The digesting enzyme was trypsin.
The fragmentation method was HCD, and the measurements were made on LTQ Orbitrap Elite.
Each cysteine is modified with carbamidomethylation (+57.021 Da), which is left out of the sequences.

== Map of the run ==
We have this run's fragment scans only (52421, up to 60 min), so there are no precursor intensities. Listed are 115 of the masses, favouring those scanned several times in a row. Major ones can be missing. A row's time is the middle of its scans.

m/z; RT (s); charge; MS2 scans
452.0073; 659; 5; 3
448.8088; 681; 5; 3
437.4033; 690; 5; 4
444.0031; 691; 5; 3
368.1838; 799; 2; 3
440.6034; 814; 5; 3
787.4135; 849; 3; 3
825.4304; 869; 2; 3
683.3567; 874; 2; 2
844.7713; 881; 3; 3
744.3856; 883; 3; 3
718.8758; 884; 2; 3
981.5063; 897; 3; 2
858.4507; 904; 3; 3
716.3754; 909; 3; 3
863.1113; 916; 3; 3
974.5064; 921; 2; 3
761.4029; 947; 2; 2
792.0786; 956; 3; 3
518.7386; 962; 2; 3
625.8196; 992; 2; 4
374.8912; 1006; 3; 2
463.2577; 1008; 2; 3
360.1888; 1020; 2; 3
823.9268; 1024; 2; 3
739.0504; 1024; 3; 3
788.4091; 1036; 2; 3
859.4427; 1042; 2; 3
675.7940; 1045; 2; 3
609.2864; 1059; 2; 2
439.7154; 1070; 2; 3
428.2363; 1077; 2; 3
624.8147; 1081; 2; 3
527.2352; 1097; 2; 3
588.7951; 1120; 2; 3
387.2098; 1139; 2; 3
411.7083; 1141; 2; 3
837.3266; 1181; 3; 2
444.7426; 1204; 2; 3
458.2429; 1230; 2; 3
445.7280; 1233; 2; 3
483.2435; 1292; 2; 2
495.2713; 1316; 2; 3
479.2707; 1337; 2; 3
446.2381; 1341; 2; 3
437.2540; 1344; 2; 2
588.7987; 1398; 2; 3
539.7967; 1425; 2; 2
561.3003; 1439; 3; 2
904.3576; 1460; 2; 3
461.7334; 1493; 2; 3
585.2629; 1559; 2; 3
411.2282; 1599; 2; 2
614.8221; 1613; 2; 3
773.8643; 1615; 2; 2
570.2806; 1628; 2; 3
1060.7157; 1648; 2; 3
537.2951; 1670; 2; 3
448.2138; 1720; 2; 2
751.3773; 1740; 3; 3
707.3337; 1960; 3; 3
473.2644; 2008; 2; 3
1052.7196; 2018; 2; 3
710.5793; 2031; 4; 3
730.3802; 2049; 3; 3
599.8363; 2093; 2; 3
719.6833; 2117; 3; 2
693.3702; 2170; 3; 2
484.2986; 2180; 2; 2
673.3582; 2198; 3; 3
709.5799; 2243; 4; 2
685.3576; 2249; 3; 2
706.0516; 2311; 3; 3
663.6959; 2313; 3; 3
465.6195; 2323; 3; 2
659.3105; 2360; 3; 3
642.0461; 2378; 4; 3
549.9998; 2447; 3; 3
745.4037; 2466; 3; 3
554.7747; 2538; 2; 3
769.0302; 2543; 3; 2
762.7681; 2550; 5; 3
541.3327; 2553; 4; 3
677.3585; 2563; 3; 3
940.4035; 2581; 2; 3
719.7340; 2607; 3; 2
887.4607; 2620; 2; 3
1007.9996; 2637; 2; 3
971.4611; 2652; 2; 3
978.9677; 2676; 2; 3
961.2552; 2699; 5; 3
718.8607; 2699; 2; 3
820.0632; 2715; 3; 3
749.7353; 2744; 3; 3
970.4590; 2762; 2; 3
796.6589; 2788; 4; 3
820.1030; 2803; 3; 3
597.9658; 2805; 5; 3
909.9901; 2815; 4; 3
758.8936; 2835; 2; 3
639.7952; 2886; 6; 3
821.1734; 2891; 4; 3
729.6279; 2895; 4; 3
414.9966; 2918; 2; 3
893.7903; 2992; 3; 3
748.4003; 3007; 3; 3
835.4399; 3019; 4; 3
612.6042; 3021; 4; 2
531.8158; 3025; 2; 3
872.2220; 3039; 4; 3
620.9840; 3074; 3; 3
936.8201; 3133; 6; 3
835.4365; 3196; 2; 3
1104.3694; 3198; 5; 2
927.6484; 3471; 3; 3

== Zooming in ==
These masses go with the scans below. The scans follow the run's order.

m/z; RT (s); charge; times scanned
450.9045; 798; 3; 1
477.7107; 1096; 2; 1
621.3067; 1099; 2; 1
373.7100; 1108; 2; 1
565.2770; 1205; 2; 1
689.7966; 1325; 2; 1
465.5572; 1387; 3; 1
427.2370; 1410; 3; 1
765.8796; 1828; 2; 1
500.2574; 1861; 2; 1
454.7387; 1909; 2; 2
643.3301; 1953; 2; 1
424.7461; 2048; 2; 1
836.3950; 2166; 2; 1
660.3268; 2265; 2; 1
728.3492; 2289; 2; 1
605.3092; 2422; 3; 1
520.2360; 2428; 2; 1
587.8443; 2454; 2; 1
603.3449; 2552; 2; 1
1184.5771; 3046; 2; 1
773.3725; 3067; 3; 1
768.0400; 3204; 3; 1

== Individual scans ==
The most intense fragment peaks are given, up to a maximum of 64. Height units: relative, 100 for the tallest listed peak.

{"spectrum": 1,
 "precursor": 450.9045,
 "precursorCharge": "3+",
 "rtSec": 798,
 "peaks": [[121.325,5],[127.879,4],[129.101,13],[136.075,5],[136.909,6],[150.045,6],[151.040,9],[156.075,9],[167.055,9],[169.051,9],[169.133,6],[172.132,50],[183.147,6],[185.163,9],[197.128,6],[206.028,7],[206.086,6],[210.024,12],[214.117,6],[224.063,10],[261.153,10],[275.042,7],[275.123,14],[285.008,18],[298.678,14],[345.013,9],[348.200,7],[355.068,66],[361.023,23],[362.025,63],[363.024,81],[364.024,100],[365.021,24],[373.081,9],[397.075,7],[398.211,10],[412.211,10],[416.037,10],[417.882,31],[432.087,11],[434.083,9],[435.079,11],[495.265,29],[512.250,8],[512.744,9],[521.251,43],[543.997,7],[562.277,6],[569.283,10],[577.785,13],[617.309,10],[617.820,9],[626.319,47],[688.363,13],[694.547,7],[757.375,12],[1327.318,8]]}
Putative peptide: VPLHTGHNPHNK
Assignment confidence: 99%
Peak annotations: [(129.101, "y1-H2O"), (169.133, "a2"), (197.128, "b2"), (261.153, "y2"), (348.200, "int PLH"), (398.211, "y3"), (417.882, "y11+++"), (495.265, "y4"), (512.250, "y9-H2O++"), (512.744, "y9-NH3++"), (521.251, "y9++"), (569.283, "y10-NH3++"), (577.785, "y10++"), (617.309, "y11-H2O++"), (626.319, "y11++")]

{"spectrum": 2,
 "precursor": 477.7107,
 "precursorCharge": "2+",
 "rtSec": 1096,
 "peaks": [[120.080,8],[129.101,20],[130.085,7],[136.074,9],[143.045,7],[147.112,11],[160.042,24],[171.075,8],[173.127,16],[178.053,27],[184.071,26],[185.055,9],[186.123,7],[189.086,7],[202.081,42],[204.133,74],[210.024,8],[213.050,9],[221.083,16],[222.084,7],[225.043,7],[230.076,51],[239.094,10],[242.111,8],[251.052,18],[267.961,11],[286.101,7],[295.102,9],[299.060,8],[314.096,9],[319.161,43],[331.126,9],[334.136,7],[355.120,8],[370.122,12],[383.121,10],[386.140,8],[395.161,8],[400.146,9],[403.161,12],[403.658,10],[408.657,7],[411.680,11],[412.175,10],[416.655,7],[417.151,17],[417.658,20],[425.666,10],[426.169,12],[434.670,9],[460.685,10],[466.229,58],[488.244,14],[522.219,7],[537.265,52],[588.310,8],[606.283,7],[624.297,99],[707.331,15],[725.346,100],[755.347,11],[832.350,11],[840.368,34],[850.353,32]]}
Putative peptide: NDTSAFDGK
Assignment confidence: 99%
Peak annotations: [(120.080, "immonium F"), (129.101, "y1-H2O"), (130.085, "y1-NH3"), (147.112, "y1"), (171.075, "int TS-H2O"), (186.123, "y2-H2O"), (189.086, "int TS"), (202.081, "a2"), (204.133, "y2"), (213.050, "b2-NH3"), (230.076, "b2"), (314.096, "b3-NH3"), (319.161, "y3"), (331.126, "b3"), (334.136, "int AFD"), (400.146, "b4-H2O"), (411.680, "y8-H2O++"), (412.175, "y8-NH3++"), (466.229, "y4"), (537.265, "y5"), (606.283, "y6-H2O"), (624.297, "y6"), (707.331, "y7-H2O"), (725.346, "y7"), (840.368, "y8")]

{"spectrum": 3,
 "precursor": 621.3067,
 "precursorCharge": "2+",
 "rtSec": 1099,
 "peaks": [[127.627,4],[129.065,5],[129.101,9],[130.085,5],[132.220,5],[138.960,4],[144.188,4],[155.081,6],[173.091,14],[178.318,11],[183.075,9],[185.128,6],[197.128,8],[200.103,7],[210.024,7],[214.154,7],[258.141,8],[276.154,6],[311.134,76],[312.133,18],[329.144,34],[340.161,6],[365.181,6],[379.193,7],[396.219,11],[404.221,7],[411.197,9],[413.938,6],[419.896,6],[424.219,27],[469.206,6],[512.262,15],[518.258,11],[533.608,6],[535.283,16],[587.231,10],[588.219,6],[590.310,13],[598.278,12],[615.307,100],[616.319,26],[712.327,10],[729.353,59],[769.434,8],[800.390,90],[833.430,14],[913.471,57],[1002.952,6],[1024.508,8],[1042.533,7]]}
Putative peptide: EAQLANPNQEK
Assignment confidence: 99%
Peak annotations: [(129.101, "y1-H2O"), (130.085, "y1-NH3"), (173.091, "a2"), (183.075, "b2-H2O"), (185.128, "int LA"), (200.103, "int AQ"), (258.141, "y2-H2O"), (276.154, "y2"), (311.134, "b3-H2O"), (329.144, "b3"), (340.161, "int PNQ"), (365.181, "y6++"), (404.221, "y3"), (424.219, "b4-H2O"), (469.206, "int PNQE"), (512.262, "y9-H2O++"), (518.258, "y4"), (598.278, "y5-NH3"), (615.307, "y5"), (712.327, "y6-NH3"), (729.353, "y6"), (800.390, "y7"), (913.471, "y8"), (1024.508, "y9-NH3")]

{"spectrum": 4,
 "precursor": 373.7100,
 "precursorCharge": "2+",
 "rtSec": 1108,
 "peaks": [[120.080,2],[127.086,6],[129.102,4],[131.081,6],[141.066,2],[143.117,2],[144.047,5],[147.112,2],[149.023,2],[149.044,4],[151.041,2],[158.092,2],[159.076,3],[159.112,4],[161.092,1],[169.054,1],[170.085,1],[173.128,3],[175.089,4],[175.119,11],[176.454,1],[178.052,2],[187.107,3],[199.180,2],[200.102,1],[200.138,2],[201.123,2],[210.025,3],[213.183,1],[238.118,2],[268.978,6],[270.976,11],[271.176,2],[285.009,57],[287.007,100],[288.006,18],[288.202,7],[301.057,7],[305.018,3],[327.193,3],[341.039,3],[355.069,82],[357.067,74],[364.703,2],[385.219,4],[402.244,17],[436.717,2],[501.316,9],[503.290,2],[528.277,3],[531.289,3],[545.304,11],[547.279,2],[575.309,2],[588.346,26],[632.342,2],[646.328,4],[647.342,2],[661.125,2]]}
Putative peptide: GTSVNIR
Assignment confidence: 90%
Peak annotations: [(131.081, "a2"), (141.066, "b2-H2O"), (158.092, "y1-NH3"), (159.076, "b2"), (175.119, "y1"), (271.176, "y2-NH3"), (288.202, "y2"), (364.703, "parent-H2O++"), (385.219, "y3-NH3"), (402.244, "y3"), (501.316, "y4"), (588.346, "y5")]

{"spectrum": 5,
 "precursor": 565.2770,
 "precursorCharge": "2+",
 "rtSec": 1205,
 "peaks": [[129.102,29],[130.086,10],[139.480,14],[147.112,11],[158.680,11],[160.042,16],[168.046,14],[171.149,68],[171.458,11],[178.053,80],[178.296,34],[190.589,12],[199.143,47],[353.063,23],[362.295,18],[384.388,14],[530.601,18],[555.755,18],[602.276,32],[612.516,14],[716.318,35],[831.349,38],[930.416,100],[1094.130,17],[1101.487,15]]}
Putative peptide: VVVDNPDENK picked at isotope +1
Assignment confidence: 99%
Peak annotations: [(129.102, "y1-H2O"), (130.086, "y1-NH3"), (147.112, "y1"), (171.149, "a2"), (199.143, "b2"), (602.276, "y5"), (716.318, "y6"), (831.349, "y7"), (930.416, "y8")]

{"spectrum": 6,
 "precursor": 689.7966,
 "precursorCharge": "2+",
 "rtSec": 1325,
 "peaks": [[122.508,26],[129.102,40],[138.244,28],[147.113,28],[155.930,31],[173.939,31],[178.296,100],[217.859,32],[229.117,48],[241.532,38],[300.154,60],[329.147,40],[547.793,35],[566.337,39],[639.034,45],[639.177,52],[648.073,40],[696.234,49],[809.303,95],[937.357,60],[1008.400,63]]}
Putative peptide: LDAAAQADM[+15.9949]DADR
Assignment confidence: 90%
Peak annotations: [(229.117, "b2"), (300.154, "b3"), (809.303, "y7"), (937.357, "y8"), (1008.400, "y9")]

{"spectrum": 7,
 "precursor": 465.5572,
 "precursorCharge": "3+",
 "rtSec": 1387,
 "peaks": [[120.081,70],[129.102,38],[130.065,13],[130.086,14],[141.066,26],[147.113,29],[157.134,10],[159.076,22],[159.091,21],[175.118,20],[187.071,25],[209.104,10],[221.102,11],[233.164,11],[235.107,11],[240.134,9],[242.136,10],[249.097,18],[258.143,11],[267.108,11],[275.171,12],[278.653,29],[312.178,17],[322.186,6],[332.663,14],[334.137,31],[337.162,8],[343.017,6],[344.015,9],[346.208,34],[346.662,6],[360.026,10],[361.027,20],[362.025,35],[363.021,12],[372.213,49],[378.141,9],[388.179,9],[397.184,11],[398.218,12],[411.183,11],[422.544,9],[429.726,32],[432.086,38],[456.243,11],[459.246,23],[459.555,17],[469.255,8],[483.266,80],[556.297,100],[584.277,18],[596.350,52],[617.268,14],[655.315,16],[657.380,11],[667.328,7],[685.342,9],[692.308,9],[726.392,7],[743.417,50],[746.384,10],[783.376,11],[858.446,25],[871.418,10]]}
Putative peptide: EHEKWEPFHR
Assignment confidence: 99%
Peak annotations: [(120.081, "immonium F"), (159.091, "immonium W"), (175.118, "y1"), (249.097, "b2-H2O"), (267.108, "b2"), (278.653, "y4++"), (312.178, "y2"), (346.662, "b5-H2O++"), (378.141, "b3-H2O"), (411.183, "b6-H2O++"), (422.544, "y9+++"), (459.246, "y3"), (459.555, "parent-H2O+++"), (556.297, "y4"), (667.328, "y5-H2O"), (685.342, "y5"), (692.308, "b5-H2O"), (871.418, "y6")]
Likely interfering peptide: ADFLHAQK, 2+, precursor 465.24. Ions: y1 147.113, b2 187.071, y2 275.171, b3 334.137, y3 346.208, y4 483.266, b5 584.277, y5 596.350, b6 655.315, y6 743.417, b7 783.376, y7 858.446

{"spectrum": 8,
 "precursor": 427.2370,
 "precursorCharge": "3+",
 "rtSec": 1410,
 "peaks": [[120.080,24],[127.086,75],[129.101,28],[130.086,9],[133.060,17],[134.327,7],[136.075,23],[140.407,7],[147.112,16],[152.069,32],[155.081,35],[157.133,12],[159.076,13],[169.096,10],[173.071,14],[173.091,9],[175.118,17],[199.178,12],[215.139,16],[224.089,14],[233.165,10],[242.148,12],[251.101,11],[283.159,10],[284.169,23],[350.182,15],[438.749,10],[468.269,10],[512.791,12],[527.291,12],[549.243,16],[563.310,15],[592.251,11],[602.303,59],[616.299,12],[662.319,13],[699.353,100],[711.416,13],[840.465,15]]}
Putative peptide: GPTAIEAIKDHK
Assignment confidence: 99%
Peak annotations: [(127.086, "a2"), (129.101, "y1-H2O"), (130.086, "y1-NH3"), (147.112, "y1"), (155.081, "b2"), (284.169, "y2"), (468.269, "y8-H2O++"), (512.791, "y9++"), (527.291, "y4"), (563.310, "y10++"), (711.416, "y6"), (840.465, "y7")]

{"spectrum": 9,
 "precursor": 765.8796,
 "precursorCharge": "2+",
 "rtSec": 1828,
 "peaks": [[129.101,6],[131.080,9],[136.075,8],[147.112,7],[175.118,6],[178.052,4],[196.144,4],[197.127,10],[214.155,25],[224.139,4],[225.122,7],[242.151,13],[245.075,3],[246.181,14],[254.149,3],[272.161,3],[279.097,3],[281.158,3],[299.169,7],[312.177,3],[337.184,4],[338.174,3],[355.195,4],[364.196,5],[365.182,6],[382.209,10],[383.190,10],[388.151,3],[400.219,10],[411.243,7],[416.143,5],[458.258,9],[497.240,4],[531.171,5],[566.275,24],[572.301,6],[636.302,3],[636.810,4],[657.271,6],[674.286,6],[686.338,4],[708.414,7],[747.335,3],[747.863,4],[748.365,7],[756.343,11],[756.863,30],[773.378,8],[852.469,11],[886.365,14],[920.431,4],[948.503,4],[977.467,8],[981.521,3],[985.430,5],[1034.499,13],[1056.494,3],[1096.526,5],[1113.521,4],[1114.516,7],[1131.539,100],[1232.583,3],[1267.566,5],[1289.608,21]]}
Putative peptide: QLGTPGGFSNNPDVK
Assignment confidence: 99%
Peak annotations: [(129.101, "y1-H2O"), (147.112, "y1"), (214.155, "a2"), (224.139, "b2-H2O"), (225.122, "b2-NH3"), (242.151, "b2"), (246.181, "y2"), (254.149, "int LGT-H2O"), (272.161, "int LGT"), (281.158, "b3-H2O"), (299.169, "b3"), (382.209, "b4-H2O"), (383.190, "b4-NH3"), (400.219, "b4"), (458.258, "y4"), (566.275, "y11++"), (572.301, "y5"), (636.302, "y13-H2O++"), (686.338, "y6"), (756.343, "y7-NH3"), (756.863, "parent-H2O++"), (773.378, "y7"), (920.431, "y8"), (977.467, "y9"), (1034.499, "y10"), (1113.521, "y11-H2O"), (1114.516, "y11-NH3"), (1131.539, "y11"), (1232.583, "y12"), (1267.566, "b13-H2O"), (1289.608, "y13")]

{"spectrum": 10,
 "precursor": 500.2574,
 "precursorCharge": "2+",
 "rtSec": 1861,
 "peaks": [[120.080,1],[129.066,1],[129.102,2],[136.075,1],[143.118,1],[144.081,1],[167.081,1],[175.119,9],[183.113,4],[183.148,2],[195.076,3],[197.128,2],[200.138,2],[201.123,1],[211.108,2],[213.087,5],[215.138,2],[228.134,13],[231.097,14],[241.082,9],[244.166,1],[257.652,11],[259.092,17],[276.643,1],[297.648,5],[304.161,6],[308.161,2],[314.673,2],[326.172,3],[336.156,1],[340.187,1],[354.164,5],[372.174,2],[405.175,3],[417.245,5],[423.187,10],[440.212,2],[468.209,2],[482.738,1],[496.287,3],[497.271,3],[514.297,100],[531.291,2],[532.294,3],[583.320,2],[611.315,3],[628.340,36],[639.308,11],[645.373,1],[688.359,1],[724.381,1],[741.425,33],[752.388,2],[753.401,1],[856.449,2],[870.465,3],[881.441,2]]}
Putative peptide: EELNPLER
Assignment confidence: 99%
Peak annotations: [(175.119, "y1"), (200.138, "int LN-CO"), (228.134, "int LN"), (231.097, "a2"), (241.082, "b2-H2O"), (257.652, "y4++"), (259.092, "b2"), (304.161, "y2"), (314.673, "y5++"), (340.187, "int PLE"), (354.164, "b3-H2O"), (372.174, "b3"), (417.245, "y3"), (468.209, "b4-H2O"), (496.287, "y4-H2O"), (497.271, "y4-NH3"), (514.297, "y4"), (611.315, "y5-NH3"), (628.340, "y5"), (741.425, "y6"), (870.465, "y7")]

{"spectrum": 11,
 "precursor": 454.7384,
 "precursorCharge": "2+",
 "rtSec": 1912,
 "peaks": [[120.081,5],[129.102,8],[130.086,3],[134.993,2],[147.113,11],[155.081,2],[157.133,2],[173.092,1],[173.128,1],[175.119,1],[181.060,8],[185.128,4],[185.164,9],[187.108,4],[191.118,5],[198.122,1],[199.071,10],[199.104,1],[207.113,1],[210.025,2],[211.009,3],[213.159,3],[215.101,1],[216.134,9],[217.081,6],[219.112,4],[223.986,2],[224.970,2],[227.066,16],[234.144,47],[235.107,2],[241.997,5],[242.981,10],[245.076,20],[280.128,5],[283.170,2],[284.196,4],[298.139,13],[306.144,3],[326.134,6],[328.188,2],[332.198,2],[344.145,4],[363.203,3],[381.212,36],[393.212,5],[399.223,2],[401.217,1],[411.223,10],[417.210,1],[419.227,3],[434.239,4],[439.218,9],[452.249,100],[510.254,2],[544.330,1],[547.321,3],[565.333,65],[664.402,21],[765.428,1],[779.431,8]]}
Putative peptide: EDVIAFSK
Assignment confidence: 99%
Peak annotations: [(120.081, "immonium F"), (129.102, "y1-H2O"), (130.086, "y1-NH3"), (147.113, "y1"), (157.133, "int IA-CO"), (185.128, "int IA"), (185.164, "int VI-CO"), (187.108, "int DV-CO"), (191.118, "int AF-CO"), (207.113, "int FS-CO"), (213.159, "int VI"), (215.101, "int DV"), (216.134, "y2-H2O"), (217.081, "a2"), (219.112, "int AF"), (227.066, "b2-H2O"), (234.144, "y2"), (235.107, "int FS"), (245.076, "b2"), (283.170, "y5++"), (284.196, "int VIA"), (306.144, "int AFS"), (326.134, "b3-H2O"), (328.188, "int DVI"), (332.198, "int IAF"), (344.145, "b3"), (363.203, "y3-H2O"), (381.212, "y3"), (399.223, "int DVIA"), (419.227, "int IAFS"), (434.239, "y4-H2O"), (439.218, "b4-H2O"), (452.249, "y4"), (510.254, "b5-H2O"), (547.321, "y5-H2O"), (565.333, "y5"), (664.402, "y6"), (779.431, "y7")]

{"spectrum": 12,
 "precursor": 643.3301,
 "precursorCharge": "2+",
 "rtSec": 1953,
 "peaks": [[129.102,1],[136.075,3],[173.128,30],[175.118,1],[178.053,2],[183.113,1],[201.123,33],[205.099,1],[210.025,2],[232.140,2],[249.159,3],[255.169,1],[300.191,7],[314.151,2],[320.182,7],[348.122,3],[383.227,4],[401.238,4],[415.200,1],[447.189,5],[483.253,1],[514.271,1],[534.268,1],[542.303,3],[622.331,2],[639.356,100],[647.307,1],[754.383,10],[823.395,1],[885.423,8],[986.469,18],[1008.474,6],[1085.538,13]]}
Putative peptide: TVVTMDPPNVGR
Assignment confidence: 99%
Peak annotations: [(173.128, "a2"), (175.118, "y1"), (183.113, "b2-H2O"), (201.123, "b2"), (232.140, "y2"), (300.191, "b3"), (320.182, "y6++"), (348.122, "int TMD"), (383.227, "b4-H2O"), (401.238, "b4"), (447.189, "int VTMD"), (514.271, "b5-H2O"), (534.268, "y10-H2O++"), (542.303, "y5"), (622.331, "y6-NH3"), (639.356, "y6"), (647.307, "b6"), (754.383, "y7"), (823.395, "b8-H2O"), (885.423, "y8"), (986.469, "y9"), (1085.538, "y10")]

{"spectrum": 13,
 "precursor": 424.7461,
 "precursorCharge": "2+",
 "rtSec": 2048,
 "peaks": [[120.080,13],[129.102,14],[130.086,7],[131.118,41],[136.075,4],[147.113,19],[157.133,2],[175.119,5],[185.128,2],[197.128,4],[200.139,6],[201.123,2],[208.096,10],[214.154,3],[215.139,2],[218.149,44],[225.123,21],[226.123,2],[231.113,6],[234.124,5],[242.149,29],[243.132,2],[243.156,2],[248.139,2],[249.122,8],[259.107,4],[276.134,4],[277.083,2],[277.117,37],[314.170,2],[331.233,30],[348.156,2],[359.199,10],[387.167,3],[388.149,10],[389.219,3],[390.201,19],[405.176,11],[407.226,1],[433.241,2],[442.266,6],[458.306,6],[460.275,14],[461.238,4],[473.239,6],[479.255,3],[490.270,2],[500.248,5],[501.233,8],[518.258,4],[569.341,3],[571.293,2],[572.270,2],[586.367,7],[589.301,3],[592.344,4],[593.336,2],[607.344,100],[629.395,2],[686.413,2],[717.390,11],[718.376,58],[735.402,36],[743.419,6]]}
Putative peptide: LQFEIAK
Assignment confidence: 99%
Peak annotations: [(120.080, "immonium F"), (129.102, "y1-H2O"), (130.086, "y1-NH3"), (147.113, "y1"), (157.133, "int IA-CO"), (185.128, "int IA"), (200.139, "y2-H2O"), (201.123, "y2-NH3"), (214.154, "a2"), (215.139, "int EI-CO"), (218.149, "y2"), (225.123, "b2-NH3"), (242.149, "b2"), (243.132, "int EI"), (248.139, "int QF-CO"), (249.122, "int FE-CO"), (259.107, "int FE-H2O"), (276.134, "int QF"), (277.117, "int FE"), (314.170, "int EIA"), (331.233, "y3"), (359.199, "y6-H2O++"), (387.167, "int QFE-H2O"), (389.219, "b3"), (390.201, "int FEI"), (405.176, "int QFE"), (442.266, "y4-H2O"), (460.275, "y4"), (461.238, "int FEIA"), (500.248, "b4-H2O"), (501.233, "b4-NH3"), (518.258, "b4"), (607.344, "y5"), (717.390, "y6-H2O"), (718.376, "y6-NH3"), (735.402, "y6")]

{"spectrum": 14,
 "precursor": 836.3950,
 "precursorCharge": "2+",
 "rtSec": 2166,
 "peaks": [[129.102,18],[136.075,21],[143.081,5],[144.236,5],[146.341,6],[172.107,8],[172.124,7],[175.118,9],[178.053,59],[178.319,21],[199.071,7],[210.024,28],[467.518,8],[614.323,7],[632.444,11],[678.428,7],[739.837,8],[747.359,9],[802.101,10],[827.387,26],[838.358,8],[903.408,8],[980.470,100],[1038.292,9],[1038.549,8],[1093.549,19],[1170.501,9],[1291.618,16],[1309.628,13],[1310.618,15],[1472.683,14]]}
Putative peptide: QAYDTLPYSESEIR
Assignment confidence: 90%
Peak annotations: [(136.075, "immonium Y"), (172.107, "a2"), (175.118, "y1"), (827.387, "parent-H2O++"), (980.470, "y8"), (1093.549, "y9"), (1291.618, "y11-H2O"), (1309.628, "y11"), (1472.683, "y12")]

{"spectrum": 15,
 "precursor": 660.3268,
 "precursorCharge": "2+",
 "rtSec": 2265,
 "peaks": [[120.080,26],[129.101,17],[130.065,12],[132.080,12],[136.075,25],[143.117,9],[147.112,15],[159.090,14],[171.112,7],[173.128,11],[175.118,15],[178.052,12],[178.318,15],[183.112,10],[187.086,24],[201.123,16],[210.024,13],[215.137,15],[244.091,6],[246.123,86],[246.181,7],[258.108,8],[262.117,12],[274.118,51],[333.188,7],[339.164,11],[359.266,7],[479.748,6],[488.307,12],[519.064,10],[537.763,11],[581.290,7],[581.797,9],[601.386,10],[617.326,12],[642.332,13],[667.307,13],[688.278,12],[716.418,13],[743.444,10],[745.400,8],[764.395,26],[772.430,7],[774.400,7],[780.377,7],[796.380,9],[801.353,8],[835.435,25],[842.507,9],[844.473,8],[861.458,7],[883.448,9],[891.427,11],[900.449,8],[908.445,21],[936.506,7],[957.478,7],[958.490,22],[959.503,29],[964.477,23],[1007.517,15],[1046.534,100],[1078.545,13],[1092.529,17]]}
Putative peptide: SWSDQDIEIVK
Assignment confidence: 99%
Peak annotations: [(129.101, "y1-H2O"), (147.112, "y1"), (159.090, "immonium W"), (246.123, "a2"), (246.181, "y2"), (274.118, "b2"), (359.266, "y3"), (488.307, "y4"), (601.386, "y5"), (716.418, "y6"), (844.473, "y7"), (959.503, "y8"), (1046.534, "y9")]
Likely interfering peptide: EVQEAFDDVIR, 2+, precursor 660.82. Ions: y1 175.118, y5 617.326, y6 764.395, y7 835.435, y8 964.477, y9 1092.529

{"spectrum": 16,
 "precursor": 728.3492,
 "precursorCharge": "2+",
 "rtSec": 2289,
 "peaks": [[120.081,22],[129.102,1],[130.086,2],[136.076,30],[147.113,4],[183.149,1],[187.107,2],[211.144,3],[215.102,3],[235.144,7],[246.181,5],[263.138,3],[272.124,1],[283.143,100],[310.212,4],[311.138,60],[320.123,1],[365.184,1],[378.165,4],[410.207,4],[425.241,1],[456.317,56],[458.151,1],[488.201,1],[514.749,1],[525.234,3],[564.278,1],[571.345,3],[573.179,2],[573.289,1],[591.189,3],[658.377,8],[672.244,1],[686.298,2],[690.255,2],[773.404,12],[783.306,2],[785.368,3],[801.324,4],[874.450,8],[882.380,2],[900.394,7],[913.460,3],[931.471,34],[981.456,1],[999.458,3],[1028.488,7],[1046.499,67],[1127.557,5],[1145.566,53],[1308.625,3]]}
Putative peptide: FYVDGTDSDPLVK
Assignment confidence: 99%
Peak annotations: [(120.081, "immonium F"), (129.102, "y1-H2O"), (130.086, "y1-NH3"), (136.076, "immonium Y"), (147.113, "y1"), (183.149, "int PL-CO"), (187.107, "int VD-CO"), (211.144, "int PL"), (215.102, "int VD"), (235.144, "int YV-CO"), (246.181, "y2"), (263.138, "int YV"), (272.124, "int VDG"), (283.143, "a2"), (310.212, "int PLV"), (311.138, "b2"), (378.165, "int YVD"), (410.207, "b3"), (425.241, "int DPLV"), (456.317, "y4"), (514.749, "y10-H2O++"), (525.234, "b4"), (564.278, "y11-H2O++"), (571.345, "y5"), (573.289, "y11++"), (658.377, "y6"), (773.404, "y7"), (874.450, "y8"), (913.460, "y9-H2O"), (931.471, "y9"), (1028.488, "y10-H2O"), (1046.499, "y10"), (1127.557, "y11-H2O"), (1145.566, "y11"), (1308.625, "y12")]

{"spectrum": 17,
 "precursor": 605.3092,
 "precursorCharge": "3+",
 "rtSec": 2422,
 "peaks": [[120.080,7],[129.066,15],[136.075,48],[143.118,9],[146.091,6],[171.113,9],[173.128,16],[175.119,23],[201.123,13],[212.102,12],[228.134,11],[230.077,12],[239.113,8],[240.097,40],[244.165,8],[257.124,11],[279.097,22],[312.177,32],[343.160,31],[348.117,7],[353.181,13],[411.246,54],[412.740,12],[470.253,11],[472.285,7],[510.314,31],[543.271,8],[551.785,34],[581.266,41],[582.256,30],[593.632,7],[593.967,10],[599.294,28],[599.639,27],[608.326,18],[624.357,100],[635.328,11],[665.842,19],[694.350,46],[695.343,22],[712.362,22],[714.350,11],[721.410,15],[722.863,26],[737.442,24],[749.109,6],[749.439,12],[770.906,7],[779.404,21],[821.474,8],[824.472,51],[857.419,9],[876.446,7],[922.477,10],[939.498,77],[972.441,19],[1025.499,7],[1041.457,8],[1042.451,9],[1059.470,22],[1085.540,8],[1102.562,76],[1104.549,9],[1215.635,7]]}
Putative peptide: QQLNDIYDSLNVVHR
Assignment confidence: 99%
Peak annotations: [(136.075, "immonium Y"), (173.128, "int SL-CO"), (175.119, "y1"), (201.123, "int SL"), (228.134, "int LN"), (230.077, "int ND"), (239.113, "b2-H2O"), (240.097, "b2-NH3"), (257.124, "b2"), (279.097, "int YD"), (312.177, "y2"), (343.160, "int LND"), (353.181, "b3-NH3"), (411.246, "y3"), (412.740, "y7++"), (470.253, "y8++"), (510.314, "y4"), (543.271, "y9-NH3++"), (551.785, "y9++"), (581.266, "b5-H2O"), (582.256, "b5-NH3"), (599.639, "parent-NH3+++"), (608.326, "y10++"), (624.357, "y5"), (665.842, "y11++"), (694.350, "b6-H2O"), (712.362, "b6"), (714.350, "y12-NH3++"), (722.863, "y12++"), (737.442, "y6"), (779.404, "y13++"), (824.472, "y7"), (857.419, "b7-H2O"), (922.477, "y8-NH3"), (939.498, "y8"), (972.441, "b8-H2O"), (1059.470, "b9-H2O"), (1085.540, "y9-NH3"), (1102.562, "y9"), (1215.635, "y10")]

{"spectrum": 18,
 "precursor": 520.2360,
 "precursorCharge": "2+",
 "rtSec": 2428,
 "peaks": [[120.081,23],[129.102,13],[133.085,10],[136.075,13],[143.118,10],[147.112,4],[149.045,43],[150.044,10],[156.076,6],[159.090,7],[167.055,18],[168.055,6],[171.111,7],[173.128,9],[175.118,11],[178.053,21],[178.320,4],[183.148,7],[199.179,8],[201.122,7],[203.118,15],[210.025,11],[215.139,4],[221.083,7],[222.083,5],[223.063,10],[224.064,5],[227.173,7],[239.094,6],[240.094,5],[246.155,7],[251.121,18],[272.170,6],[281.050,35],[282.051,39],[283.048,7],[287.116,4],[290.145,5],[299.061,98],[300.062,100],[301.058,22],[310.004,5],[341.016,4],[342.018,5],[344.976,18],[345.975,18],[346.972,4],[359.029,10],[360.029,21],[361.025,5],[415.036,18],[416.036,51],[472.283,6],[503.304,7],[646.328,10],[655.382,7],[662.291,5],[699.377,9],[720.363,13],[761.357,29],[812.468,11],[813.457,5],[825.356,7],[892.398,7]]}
Putative peptide: FMDWVDAR
Assignment confidence: 90%
Peak annotations: [(120.081, "immonium F"), (159.090, "immonium W"), (175.118, "y1"), (246.155, "y2"), (251.121, "a2"), (646.328, "y5"), (761.357, "y6"), (892.398, "y7")]

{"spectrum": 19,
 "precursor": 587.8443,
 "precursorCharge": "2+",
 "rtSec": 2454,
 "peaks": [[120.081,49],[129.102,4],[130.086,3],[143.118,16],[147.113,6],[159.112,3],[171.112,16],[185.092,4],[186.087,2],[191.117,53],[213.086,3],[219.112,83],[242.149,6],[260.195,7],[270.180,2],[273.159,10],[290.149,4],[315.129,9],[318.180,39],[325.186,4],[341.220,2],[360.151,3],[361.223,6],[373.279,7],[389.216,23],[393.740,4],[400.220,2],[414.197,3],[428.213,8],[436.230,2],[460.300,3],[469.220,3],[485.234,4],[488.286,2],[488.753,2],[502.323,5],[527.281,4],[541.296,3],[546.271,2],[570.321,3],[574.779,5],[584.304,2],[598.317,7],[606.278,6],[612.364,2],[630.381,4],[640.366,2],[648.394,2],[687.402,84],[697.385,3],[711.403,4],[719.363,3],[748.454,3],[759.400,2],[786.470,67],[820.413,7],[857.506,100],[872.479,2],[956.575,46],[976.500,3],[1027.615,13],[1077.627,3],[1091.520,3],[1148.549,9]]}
Putative peptide: FAVAVGQEILK
Assignment confidence: 99%
Peak annotations: [(120.081, "immonium F"), (129.102, "y1-H2O"), (130.086, "y1-NH3"), (143.118, "int AV-CO"), (147.113, "y1"), (171.112, "int AV"), (186.087, "int GQ"), (191.117, "a2"), (219.112, "b2"), (242.149, "int AVA"), (260.195, "y2"), (270.180, "int VAV"), (315.129, "int GQE"), (318.180, "b3"), (341.220, "int AVAV"), (361.223, "a4"), (373.279, "y3"), (389.216, "b4"), (393.740, "y7++"), (414.197, "int VGQE"), (428.213, "int GQEI"), (488.286, "b5"), (502.323, "y4"), (630.381, "y5"), (687.402, "y6"), (786.470, "y7"), (857.506, "y8"), (956.575, "y9"), (1027.615, "y10")]

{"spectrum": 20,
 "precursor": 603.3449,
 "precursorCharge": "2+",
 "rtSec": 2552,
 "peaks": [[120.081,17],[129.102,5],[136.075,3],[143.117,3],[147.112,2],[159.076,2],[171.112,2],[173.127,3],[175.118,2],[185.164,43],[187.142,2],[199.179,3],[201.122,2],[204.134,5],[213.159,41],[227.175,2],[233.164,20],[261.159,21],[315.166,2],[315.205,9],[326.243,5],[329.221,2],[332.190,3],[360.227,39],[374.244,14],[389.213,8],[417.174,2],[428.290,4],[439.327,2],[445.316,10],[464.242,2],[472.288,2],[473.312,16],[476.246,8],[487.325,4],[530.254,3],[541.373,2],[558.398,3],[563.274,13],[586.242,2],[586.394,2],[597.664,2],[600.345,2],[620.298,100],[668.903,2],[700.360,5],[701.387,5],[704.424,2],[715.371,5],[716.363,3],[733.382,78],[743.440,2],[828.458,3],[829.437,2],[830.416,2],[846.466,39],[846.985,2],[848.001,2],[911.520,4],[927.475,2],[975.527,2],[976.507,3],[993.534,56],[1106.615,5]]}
Putative peptide: VLFLLGSSGQGK
Assignment confidence: 99%
Peak annotations: [(120.081, "immonium F"), (129.102, "y1-H2O"), (143.117, "int LG-CO"), (147.112, "y1"), (171.112, "int LG"), (185.164, "a2"), (199.179, "int LL-CO"), (204.134, "y2"), (213.159, "b2"), (227.175, "int LL"), (233.164, "int LF-CO"), (261.159, "int LF"), (315.166, "y3-NH3"), (332.190, "y3"), (360.227, "b3"), (374.244, "int LFL"), (389.213, "y4"), (445.316, "a4"), (473.312, "b4"), (476.246, "y5"), (487.325, "int LFLL"), (558.398, "a5"), (563.274, "y6"), (586.394, "b5"), (620.298, "y7"), (715.371, "y8-H2O"), (733.382, "y8"), (828.458, "y9-H2O"), (829.437, "y9-NH3"), (846.466, "y9"), (975.527, "y10-H2O"), (976.507, "y10-NH3"), (993.534, "y10"), (1106.615, "y11")]

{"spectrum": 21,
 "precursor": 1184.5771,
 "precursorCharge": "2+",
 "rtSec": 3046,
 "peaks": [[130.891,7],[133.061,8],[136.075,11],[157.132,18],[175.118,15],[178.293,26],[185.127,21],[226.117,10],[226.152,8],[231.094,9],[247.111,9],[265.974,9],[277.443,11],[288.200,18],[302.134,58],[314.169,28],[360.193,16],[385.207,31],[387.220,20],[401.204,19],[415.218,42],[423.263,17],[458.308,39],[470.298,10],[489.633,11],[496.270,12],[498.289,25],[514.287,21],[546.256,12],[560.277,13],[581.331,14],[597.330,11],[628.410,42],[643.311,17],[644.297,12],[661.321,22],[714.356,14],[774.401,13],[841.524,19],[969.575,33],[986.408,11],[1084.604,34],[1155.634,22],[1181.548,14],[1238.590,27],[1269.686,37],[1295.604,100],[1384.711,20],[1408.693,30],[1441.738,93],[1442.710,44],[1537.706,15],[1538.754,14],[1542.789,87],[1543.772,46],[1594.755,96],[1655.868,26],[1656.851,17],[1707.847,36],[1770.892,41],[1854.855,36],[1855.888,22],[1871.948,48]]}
Putative peptide: TEAIVM[+15.9949]IGEIGGSAEEEAAAYIK
Assignment confidence: 99%
Peak annotations: [(136.075, "immonium Y"), (231.094, "b2"), (302.134, "b3"), (314.169, "int EAI"), (360.193, "int IVM[+15.9949]"), (387.220, "a4"), (415.218, "b4"), (423.263, "y3"), (496.270, "b5-H2O"), (514.287, "b5"), (643.311, "b6-H2O"), (661.321, "b6"), (774.401, "b7"), (1181.548, "y11"), (1238.590, "y12"), (1295.604, "y13"), (1408.693, "y14"), (1594.755, "y16"), (1707.847, "y17"), (1854.855, "y18")]

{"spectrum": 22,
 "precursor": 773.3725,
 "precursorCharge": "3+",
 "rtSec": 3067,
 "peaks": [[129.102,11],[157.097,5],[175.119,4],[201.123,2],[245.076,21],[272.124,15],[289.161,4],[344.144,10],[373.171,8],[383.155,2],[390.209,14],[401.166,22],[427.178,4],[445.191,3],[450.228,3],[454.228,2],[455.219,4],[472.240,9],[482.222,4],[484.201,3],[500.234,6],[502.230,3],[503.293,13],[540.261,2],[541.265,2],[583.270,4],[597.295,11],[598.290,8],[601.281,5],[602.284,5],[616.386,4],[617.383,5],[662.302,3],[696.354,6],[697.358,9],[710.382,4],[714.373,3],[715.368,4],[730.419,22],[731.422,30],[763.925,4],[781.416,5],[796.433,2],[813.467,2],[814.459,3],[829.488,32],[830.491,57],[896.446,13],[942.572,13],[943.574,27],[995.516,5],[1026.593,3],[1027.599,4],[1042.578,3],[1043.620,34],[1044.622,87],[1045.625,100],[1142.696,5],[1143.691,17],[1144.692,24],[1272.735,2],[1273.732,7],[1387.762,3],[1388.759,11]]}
Putative peptide: DNPIQHLTM[+15.9949]EQVDAIFSSTR
Assignment confidence: 90%
Peak annotations: [(175.119, "y1"), (450.228, "y4"), (597.295, "y5"), (662.302, "b11++"), (710.382, "y6"), (781.416, "y7"), (896.446, "y8"), (995.516, "y9")]
Likely interfering peptide: GVDEVTIVNILTNR, 2+, precursor 771.93. Ions: b2 157.097, b3 272.124, y2 289.161, y3 390.209, b4 401.166, b5 500.234, y4 503.293, b6 601.281, y6 730.419, y7 829.488, y8 942.572, y9 1043.620

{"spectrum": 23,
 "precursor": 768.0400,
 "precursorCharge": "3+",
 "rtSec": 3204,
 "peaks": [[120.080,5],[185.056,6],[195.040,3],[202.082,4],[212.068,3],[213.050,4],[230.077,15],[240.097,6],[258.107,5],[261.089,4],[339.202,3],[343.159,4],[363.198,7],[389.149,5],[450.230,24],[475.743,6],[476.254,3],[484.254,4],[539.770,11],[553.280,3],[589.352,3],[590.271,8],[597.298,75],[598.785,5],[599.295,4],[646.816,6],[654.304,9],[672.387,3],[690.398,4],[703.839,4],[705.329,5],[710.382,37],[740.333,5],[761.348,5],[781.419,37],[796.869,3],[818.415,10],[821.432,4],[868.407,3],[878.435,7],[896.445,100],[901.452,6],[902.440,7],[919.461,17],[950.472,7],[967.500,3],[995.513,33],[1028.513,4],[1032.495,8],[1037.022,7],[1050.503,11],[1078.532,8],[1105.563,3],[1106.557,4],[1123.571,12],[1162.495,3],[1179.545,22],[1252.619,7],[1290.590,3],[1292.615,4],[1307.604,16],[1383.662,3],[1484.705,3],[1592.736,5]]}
Relative to scan 22, this peptide measures about 16.00 Da lighter. The peaks in common include scan 22's y4, y5, y6, y7, y8 and y9. Shifted by that mass, divided by the ion's charge: that scan's b11++ to 654.304.
Putative peptide: DNPIQHLTMEQVDAIFSSTR
Assignment confidence: 99%
Peak annotations: [(120.080, "immonium F"), (202.082, "a2"), (212.068, "b2-H2O"), (213.050, "b2-NH3"), (230.077, "b2"), (240.097, "int EQ-H2O"), (258.107, "int EQ"), (261.089, "int ME"), (339.202, "int PIQ"), (343.159, "int QVD"), (363.198, "y3"), (389.149, "int MEQ"), (450.230, "y4"), (553.280, "y10-H2O++"), (590.271, "b10++"), (597.298, "y5"), (654.304, "b11++"), (703.839, "b12++"), (705.329, "b6"), (710.382, "y6"), (761.348, "b13++"), (781.419, "y7"), (796.869, "b14++"), (818.415, "b7"), (878.435, "y8-H2O"), (896.445, "y8"), (901.452, "b8-H2O"), (902.440, "b8-NH3"), (919.461, "b8"), (995.513, "y9"), (1028.513, "y18-NH3++"), (1032.495, "b9-H2O"), (1037.022, "y18++"), (1050.503, "b9"), (1105.563, "y10-H2O"), (1106.557, "y10-H2O isotope"), (1123.571, "y10"), (1179.545, "b10"), (1252.619, "y11"), (1307.604, "b11"), (1383.662, "y12"), (1484.705, "y13"), (1592.736, "b14")]

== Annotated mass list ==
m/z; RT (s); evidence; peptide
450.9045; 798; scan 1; VPLHTGHNPHNK
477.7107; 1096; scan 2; NDTSAFDGK
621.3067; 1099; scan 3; EAQLANPNQEK
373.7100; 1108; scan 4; GTSVNIR
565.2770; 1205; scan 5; VVVDNPDENK picked at isotope +1
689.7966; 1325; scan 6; LDAAAQADM[+15.9949]DADR
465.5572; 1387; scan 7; EHEKWEPFHR
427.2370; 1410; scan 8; GPTAIEAIKDHK
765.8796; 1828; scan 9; QLGTPGGFSNNPDVK
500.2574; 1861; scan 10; EELNPLER
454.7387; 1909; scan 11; EDVIAFSK
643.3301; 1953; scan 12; TVVTMDPPNVGR
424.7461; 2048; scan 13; LQFEIAK
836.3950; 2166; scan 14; QAYDTLPYSESEIR
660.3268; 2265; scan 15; SWSDQDIEIVK
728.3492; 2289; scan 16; FYVDGTDSDPLVK
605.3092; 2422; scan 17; QQLNDIYDSLNVVHR
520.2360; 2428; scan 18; FMDWVDAR
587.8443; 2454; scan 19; FAVAVGQEILK
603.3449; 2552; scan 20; VLFLLGSSGQGK
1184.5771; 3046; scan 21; TEAIVM[+15.9949]IGEIGGSAEEEAAAYIK
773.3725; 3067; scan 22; DNPIQHLTM[+15.9949]EQVDAIFSSTR
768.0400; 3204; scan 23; DNPIQHLTMEQVDAIFSSTR